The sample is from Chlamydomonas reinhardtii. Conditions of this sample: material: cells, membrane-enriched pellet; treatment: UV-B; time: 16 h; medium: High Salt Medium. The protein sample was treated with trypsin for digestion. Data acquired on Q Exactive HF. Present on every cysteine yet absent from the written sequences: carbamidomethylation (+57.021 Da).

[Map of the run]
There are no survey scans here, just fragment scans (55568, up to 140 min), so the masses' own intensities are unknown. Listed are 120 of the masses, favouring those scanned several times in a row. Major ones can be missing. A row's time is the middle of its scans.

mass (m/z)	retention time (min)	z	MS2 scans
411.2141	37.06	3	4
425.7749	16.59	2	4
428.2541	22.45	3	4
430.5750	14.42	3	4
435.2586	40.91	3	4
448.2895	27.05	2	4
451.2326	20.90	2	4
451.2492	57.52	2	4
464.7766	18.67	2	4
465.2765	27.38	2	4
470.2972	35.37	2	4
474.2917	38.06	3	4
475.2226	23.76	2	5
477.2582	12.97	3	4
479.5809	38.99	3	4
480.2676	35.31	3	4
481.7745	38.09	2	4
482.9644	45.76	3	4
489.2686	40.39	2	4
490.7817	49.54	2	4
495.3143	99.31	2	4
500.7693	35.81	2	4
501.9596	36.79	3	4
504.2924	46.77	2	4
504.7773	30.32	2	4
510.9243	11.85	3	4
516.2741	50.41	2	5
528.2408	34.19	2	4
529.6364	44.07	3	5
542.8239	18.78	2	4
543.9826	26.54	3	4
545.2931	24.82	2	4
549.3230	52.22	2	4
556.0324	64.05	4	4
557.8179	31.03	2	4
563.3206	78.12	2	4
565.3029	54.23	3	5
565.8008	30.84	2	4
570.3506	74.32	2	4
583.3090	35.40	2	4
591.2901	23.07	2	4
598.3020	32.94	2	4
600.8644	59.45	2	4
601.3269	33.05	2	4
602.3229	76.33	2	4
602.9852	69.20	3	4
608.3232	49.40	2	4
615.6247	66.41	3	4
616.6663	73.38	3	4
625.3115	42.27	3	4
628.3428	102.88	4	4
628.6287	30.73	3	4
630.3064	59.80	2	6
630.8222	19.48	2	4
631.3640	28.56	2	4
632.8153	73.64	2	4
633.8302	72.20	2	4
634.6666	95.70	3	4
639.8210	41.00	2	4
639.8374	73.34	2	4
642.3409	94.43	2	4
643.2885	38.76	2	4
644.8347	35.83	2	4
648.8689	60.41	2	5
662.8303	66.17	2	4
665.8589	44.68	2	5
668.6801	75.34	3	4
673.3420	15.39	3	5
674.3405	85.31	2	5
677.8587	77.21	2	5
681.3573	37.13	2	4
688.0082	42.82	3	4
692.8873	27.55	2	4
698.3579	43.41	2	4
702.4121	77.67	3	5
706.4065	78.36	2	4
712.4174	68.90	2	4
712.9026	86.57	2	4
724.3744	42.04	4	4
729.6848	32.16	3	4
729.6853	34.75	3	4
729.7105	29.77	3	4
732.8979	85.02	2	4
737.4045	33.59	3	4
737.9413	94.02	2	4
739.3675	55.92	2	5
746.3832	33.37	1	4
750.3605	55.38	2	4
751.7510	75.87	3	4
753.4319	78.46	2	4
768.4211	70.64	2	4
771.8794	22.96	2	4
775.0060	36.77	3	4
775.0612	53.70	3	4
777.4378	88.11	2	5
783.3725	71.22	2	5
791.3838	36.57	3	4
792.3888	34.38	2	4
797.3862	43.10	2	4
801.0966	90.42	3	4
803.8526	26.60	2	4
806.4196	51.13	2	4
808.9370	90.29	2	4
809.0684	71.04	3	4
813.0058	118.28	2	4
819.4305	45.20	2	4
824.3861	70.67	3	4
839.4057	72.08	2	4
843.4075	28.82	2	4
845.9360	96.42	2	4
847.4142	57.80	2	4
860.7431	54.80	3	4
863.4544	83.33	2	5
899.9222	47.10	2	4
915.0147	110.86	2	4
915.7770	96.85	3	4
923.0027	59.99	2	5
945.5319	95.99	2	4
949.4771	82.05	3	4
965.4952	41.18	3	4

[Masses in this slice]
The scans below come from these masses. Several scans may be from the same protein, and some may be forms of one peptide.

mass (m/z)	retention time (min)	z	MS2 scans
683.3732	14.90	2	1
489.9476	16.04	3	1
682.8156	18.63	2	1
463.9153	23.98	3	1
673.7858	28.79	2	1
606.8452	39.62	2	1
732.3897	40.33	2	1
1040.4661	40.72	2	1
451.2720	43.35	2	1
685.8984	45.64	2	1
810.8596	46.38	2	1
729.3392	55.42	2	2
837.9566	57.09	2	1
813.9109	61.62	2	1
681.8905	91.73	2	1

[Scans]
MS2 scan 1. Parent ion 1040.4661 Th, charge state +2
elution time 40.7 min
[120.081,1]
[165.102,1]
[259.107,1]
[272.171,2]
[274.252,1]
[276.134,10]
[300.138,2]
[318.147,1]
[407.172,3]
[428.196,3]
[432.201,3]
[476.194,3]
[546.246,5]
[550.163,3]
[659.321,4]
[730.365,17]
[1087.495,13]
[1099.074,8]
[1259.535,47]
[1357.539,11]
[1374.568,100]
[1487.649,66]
Peptide: FQMSVINGDQNDAINCPR picked at isotope +1
Certainty: 90%
Explained peaks:
immonium F	120.081
b2-NH3	259.107
y2	272.171
b2	276.134
int MSV-H2O	300.138
int MSV	318.147
b3	407.172
y3	432.201
b4-H2O	476.194
y4	546.246
y5	659.321
y6	730.365
y9	1087.495
y11	1259.535

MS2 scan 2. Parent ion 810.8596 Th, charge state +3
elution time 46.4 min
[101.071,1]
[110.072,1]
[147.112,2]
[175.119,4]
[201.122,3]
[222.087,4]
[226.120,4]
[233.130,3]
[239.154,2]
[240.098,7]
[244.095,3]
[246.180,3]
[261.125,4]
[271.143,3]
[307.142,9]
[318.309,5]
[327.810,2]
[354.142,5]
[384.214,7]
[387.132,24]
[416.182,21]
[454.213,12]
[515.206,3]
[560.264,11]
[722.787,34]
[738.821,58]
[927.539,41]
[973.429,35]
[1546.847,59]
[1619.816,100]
Peptide: no confident match

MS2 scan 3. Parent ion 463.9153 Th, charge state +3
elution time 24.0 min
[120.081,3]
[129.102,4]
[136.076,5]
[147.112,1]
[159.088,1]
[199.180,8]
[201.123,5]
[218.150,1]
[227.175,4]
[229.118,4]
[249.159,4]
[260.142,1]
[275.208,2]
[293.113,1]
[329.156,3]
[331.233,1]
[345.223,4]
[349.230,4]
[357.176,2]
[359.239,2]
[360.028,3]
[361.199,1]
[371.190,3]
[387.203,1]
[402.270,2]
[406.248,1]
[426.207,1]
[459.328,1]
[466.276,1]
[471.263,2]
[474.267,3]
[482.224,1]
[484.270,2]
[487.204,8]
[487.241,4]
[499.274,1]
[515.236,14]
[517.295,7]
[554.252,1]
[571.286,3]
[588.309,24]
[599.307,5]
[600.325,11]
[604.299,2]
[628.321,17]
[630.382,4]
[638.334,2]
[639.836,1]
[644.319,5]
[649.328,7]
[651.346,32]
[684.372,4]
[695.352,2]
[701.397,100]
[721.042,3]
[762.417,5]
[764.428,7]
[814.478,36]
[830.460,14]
Peptide: GRDWIIDQMKK
Certainty: 90%
Explained peaks:
y1-H2O	129.102
y1	147.112
y2	275.208
b3	329.156
y3	406.248
a4	487.241
b4	515.236
a5	600.325
b5	628.321
y5	649.328
y6	762.417

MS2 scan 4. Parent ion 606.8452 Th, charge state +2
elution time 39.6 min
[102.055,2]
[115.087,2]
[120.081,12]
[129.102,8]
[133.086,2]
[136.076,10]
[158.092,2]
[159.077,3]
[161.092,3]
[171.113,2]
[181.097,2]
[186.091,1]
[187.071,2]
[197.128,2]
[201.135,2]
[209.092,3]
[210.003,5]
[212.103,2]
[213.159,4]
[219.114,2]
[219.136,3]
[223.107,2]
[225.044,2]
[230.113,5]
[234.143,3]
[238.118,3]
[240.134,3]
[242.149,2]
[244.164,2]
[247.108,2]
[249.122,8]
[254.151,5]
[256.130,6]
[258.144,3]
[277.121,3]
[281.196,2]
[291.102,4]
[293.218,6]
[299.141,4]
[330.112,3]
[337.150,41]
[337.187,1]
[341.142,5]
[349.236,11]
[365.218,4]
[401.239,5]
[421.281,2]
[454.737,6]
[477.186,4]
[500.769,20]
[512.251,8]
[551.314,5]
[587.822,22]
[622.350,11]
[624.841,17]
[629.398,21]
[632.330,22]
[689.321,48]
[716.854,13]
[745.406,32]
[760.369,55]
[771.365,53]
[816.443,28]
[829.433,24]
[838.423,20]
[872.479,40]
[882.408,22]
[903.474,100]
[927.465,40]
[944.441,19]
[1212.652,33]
Peptide: LVPSALGDALEK
Certainty: 90%
Explained peaks:
immonium E	102.055
y1-H2O	129.102
b2	213.159
int PSA-H2O	238.118
int ALG	242.149
int PSA	256.130
y2-H2O	258.144
y10²⁺	500.769
y6	632.330
y7	745.406
y8	816.443
y9	903.474

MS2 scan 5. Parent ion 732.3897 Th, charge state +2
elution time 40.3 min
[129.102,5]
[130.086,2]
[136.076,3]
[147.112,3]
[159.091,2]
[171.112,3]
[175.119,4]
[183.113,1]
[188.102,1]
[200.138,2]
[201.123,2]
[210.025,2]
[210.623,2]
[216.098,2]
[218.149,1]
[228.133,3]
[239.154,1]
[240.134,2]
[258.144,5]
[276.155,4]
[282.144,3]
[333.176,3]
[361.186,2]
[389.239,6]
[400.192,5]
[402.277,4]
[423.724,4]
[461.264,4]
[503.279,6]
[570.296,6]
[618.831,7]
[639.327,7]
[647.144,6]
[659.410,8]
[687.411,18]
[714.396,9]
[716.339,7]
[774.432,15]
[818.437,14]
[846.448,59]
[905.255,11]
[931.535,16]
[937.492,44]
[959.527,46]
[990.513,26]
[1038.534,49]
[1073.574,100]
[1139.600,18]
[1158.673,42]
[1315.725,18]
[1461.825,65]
Peptide: AGVPTTYDSVAALAK
Certainty: 99%
Explained peaks:
y1-H2O	129.102
y1-NH3	130.086
immonium Y	136.076
y1	147.112
a3	200.138
y2-NH3	201.123
y2	218.149
b3	228.133
int SVA-H2O	240.134
int SVA	258.144
y4	402.277
y11²⁺	570.296
y12²⁺	618.831
y7	659.410
y8	774.432
y9	937.492
y10	1038.534
y11	1139.600
Likely co-fragmented peptide: RQDGIYIINLEK [z=2] - y2 276.155, y3 389.239, b3 400.192, y4 503.279, b7 846.448, b8 959.527, b9 1073.574

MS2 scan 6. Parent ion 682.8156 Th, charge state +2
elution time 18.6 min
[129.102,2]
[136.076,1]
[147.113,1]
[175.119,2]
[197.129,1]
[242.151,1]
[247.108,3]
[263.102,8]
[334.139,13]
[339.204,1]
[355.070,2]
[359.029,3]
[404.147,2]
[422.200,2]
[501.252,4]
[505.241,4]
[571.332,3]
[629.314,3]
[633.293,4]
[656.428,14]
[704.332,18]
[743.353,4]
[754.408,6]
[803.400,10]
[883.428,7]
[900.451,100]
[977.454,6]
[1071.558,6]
Peptide: FDAMPVAQSENR
Certainty: 99%
Explained peaks:
y1	175.119
int PV	197.129
b2	263.102
b3	334.139
y4	505.241
y5	633.293
y6	704.332
y7	803.400
y8-NH3	883.428
y8	900.451

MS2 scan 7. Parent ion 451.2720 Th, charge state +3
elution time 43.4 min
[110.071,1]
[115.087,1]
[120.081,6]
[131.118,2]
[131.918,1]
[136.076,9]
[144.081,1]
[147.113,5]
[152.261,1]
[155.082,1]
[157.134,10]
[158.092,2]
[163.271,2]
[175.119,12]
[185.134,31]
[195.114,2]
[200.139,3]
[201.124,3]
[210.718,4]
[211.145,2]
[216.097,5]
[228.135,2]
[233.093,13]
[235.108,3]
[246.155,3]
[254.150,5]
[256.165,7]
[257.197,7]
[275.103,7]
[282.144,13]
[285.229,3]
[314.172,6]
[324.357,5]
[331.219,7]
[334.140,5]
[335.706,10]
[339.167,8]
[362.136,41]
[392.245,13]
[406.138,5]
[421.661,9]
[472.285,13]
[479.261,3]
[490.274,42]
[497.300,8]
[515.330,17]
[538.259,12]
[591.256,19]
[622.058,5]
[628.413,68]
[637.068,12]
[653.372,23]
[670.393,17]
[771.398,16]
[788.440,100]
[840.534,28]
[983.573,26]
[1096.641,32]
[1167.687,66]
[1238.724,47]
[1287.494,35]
Peptide: LAALAELPLERR
Certainty: 99%
Explained peaks:
a2	157.134
y1-NH3	158.092
y1	175.119
b3	256.165
int LAE	314.172
y2	331.219
y5²⁺	335.706
y6²⁺	392.245
y5-NH3	653.372
y5	670.393
y8	983.573
y9	1096.641
y10	1167.687
y11	1238.724

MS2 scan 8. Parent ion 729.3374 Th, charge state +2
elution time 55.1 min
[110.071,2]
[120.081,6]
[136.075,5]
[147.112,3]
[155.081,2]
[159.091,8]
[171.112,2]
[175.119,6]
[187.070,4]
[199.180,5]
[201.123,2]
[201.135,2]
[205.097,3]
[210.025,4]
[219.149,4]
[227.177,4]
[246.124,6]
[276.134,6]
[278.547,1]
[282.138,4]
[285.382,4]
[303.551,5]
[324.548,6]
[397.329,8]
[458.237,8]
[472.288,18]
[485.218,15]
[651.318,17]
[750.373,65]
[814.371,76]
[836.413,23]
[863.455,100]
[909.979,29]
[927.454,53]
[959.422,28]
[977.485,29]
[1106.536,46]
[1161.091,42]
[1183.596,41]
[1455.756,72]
Peptide: EGTGWLYDIM(+15.99)TR
Certainty: 90%
Explained peaks:
immonium Y	136.075
immonium W	159.091
y1	175.119
b2	187.070
int TGWL	458.237
y4-CH4SO	472.288
y5	651.318
y6-CH4SO	750.373
y6	814.371
y7-CH4SO	863.455
y7	927.454

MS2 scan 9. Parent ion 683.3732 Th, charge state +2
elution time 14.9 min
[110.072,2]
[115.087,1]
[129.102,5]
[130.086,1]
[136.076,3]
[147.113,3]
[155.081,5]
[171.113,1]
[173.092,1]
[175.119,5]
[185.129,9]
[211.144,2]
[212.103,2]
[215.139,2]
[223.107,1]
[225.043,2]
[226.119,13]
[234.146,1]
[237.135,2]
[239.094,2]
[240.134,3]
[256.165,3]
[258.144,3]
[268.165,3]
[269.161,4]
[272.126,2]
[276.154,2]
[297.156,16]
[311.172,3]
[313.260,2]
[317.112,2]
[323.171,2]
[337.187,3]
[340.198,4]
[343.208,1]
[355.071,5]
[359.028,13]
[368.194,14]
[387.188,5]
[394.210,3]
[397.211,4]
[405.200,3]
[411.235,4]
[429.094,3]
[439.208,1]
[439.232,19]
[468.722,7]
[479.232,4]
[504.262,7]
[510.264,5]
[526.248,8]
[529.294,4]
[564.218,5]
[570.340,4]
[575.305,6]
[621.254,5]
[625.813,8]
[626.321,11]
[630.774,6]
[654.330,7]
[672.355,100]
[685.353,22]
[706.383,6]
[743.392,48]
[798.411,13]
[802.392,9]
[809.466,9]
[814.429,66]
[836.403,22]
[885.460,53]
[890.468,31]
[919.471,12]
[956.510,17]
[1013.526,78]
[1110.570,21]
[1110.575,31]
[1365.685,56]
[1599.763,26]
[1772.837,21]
Peptide: IAAPGAAAAPAVEEK
Certainty: 99%
Explained peaks:
y1-H2O	129.102
y1-NH3	130.086
y1	147.113
int PG	155.081
int AV	171.113
b2	185.129
int APG	226.119
int AAP	240.134
b3	256.165
y2-H2O	258.144
int PAV	268.165
y2	276.154
int AAPG	297.156
int AAAP	311.172
int PGAAA	368.194
y3-H2O	387.188
y3	405.200
int PGAAAA	439.232
y4	504.262
int PAVEE	526.248
y5	575.305
y6	672.355
y7	743.392
y8	814.429
y9	885.460
y10	956.510
y11	1013.526
y12	1110.575

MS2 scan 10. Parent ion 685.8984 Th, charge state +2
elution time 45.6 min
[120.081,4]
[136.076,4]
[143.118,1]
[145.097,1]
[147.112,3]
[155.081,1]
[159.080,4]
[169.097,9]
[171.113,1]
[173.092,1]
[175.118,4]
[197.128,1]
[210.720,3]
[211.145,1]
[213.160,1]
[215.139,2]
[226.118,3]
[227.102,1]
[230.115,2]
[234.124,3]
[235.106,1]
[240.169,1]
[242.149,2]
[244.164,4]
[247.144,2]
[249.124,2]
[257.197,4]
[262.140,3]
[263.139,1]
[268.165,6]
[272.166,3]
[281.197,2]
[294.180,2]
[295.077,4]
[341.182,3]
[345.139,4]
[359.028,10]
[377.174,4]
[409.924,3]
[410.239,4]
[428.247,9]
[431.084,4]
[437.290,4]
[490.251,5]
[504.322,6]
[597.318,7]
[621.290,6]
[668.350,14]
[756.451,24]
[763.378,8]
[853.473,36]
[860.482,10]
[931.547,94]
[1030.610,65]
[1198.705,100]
Peptide: ATPAVSEIVDKLK
Certainty: 85%
Explained peaks:
int AV-CO	143.118
a2	145.097
y1	147.112
b2-H2O	155.081
int PA	169.097
int AV	171.113
b2	173.092
int IV	213.160
a3	242.149
int PAV	268.165
b4	341.182
y8	931.547
y9	1030.610
y11	1198.705

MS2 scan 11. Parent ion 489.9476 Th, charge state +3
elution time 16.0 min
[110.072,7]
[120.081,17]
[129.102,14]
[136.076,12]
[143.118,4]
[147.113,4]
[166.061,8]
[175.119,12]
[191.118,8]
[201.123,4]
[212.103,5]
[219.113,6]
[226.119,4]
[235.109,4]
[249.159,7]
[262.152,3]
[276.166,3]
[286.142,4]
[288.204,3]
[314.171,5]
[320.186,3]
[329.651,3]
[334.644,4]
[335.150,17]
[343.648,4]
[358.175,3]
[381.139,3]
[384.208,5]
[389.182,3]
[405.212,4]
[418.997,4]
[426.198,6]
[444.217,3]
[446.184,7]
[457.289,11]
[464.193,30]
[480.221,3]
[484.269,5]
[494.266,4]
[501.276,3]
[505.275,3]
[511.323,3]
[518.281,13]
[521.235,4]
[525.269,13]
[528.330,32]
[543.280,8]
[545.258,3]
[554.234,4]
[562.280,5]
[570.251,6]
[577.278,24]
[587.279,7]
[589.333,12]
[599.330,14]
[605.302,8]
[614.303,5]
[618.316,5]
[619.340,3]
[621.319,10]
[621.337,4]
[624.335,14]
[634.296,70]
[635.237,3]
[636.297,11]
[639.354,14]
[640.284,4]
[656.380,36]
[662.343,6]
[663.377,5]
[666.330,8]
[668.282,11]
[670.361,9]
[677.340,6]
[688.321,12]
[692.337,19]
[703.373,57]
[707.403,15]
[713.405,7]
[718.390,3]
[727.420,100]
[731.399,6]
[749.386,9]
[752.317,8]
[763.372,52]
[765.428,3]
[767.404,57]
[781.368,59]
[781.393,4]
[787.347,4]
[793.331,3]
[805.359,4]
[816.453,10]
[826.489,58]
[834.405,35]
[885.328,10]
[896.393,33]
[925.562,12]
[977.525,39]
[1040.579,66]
Peptide: VGTAVDVVAQAGRPK
Certainty: 99%
Explained peaks:
a2	129.102
y1	147.113
int AVD	286.142
int VDV	314.171
y6-NH3²⁺	320.186
y4	457.289
precursor-NH3³⁺	484.269
b6-H2O	525.269
y5	528.330
b6	543.280
b7-H2O	624.335
y6-NH3	639.354
y6	656.380
y7	727.420
y8	826.489
y9	925.562
y10	1040.579

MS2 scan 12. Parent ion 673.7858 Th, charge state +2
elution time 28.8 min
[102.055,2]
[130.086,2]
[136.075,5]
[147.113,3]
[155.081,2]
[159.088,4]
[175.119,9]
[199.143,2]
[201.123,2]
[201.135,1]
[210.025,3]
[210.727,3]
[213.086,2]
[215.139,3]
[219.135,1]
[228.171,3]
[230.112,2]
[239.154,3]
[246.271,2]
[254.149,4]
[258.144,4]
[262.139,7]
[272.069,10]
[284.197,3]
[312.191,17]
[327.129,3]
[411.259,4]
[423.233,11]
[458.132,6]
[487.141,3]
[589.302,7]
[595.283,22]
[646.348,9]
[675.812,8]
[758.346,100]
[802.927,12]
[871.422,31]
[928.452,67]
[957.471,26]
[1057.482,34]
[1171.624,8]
Peptide: ECEGIYGDFTR
Certainty: 99%
Explained peaks:
a1	102.055
immonium Y	136.075
y1	175.119
b2-H2O	272.069
y3	423.233
b4-H2O	458.132
y5	595.283
y6	758.346
y7	871.422
y8	928.452
y9	1057.482

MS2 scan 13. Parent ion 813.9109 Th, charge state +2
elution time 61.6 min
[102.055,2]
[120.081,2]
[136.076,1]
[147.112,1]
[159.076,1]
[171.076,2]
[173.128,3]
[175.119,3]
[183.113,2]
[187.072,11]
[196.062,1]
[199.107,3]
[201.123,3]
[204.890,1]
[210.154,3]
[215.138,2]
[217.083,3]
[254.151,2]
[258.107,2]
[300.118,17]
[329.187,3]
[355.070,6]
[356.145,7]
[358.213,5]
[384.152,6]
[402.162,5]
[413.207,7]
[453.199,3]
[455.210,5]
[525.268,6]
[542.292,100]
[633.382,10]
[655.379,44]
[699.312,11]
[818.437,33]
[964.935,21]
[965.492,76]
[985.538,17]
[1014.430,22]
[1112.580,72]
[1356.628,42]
Peptide: LSAGGEFFYLPSNPK
Certainty: 99%
Explained peaks:
immonium E	102.055
immonium F	120.081
immonium Y	136.076
y1	147.112
int SA	159.076
a2	173.128
b2-H2O	183.113
int GE	187.072
b2	201.123
b3-H2O	254.151
b4	329.187
y3	358.213
y5-NH3	525.268
y5	542.292
y6	655.379
y7	818.437
y8	965.492
y9	1112.580

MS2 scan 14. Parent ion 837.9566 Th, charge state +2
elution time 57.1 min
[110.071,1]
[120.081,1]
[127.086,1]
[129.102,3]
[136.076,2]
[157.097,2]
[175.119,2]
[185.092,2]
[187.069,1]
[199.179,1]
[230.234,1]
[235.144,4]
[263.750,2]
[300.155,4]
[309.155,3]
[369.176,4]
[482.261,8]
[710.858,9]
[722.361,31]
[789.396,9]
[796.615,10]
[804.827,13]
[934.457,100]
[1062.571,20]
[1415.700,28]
Peptide: EGIISLKPDTFEGLR
Certainty: 90%
Explained peaks:
immonium F	120.081
y1	175.119
b2	187.069
b3	300.155
b5-H2O	482.261
y8	934.457
y9	1062.571

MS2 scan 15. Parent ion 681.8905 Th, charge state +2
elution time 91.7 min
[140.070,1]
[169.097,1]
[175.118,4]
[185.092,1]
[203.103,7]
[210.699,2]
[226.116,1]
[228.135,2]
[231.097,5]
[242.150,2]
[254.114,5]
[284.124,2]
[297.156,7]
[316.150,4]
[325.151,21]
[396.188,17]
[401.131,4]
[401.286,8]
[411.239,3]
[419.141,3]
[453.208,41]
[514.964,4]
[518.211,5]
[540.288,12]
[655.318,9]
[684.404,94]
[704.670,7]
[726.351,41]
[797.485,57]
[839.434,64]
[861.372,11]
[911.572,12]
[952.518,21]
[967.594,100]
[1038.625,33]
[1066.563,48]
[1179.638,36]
Peptide: (-17.03)-QAAAAGLLPADLLR
Certainty: 99%
Explained peaks:
int PA	169.097
y1	175.118
a3	226.116
int AGL	242.150
b3	254.114
int PAD	284.124
a4	297.156
b4	325.151
b5	396.188
y3	401.286
b6	453.208
y6	684.404
y7	797.485
y9	967.594
y10	1038.625

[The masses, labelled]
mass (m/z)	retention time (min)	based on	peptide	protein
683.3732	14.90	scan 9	IAAPGAAAAPAVEEK	Uncharacterized protein (A0A2K3D0E8)
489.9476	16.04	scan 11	VGTAVDVVAQAGRPK	26S proteasome non-ATPase regulatory subunit 2 homolog (A0A2K3CVU3)
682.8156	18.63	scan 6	FDAMPVAQSENR	26S proteasome non-ATPase regulatory subunit 2 homolog (A0A2K3CVU3)
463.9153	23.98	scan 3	GRDWIIDQMKK	NADH dehydrogenase [ubiquinone] flavoprotein 1, mitochondrial (A8ICJ1)
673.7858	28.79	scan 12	ECEGIYGDFTR	Glucose-6-phosphate isomerase (A8IE23)
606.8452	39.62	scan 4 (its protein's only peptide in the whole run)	LVPSALGDALEK	Uncharacterized protein (A8IYB6) (rests on one peptide)
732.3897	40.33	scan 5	AGVPTTYDSVAALAK	SAP domain-containing protein (A0A0M5MUP5)
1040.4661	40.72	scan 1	FQMSVINGDQNDAINCPR picked at isotope +1	Pherophorin domain-containing protein (A0A2K3DMI5)
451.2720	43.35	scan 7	LAALAELPLERR	SAP domain-containing protein (A0A0M5MUP5)
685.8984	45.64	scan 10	ATPAVSEIVDKLK	Uncharacterized protein (A0A2K3D0E8)
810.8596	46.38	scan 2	not assigned	-
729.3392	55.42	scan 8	EGTGWLYDIM(+15.99)TR	NADH dehydrogenase [ubiquinone] flavoprotein 1, mitochondrial (A8ICJ1)
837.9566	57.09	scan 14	EGIISLKPDTFEGLR	Uncharacterized protein (A8ICB0)
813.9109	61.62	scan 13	LSAGGEFFYLPSNPK	Uncharacterized protein (A8ICB0)
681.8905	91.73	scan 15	(-17.03)-QAAAAGLLPADLLR	SAP domain-containing protein (A0A0M5MUP5)

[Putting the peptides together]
- Scans 3 and 8: 2 peptides of NADH dehydrogenase [ubiquinone] flavoprotein 1, mitochondrial (CHLRE_10g422600v5, A8ICJ1). These scans cover residues 93-103 and 408-419 of its 484 residues.
- Scans 5, 7 and 15: 3 peptides of SAP domain-containing protein (CHLRE_15g635650v5, A0A0M5MUP5). These scans cover residues 587-598, 805-819 and 2584-2597 of its 2794 residues.
- Scans 6 and 11: 2 peptides of 26S proteasome non-ATPase regulatory subunit 2 homolog (CHLRE_16g676197v5, A0A2K3CVU3). These scans cover residues 96-107 and 833-847 of its 900 residues.
- Scans 9 and 10: 2 peptides of Uncharacterized protein (CHLRE_13g581650v5, A0A2K3D0E8). These scans cover residues 33-45 and 78-92 of its 162 residues.
- Scans 13 and 14: 2 peptides of Uncharacterized protein (CHLRE_10g424450v5, A8ICB0). These scans cover residues 68-82 and 210-224 of its 339 residues.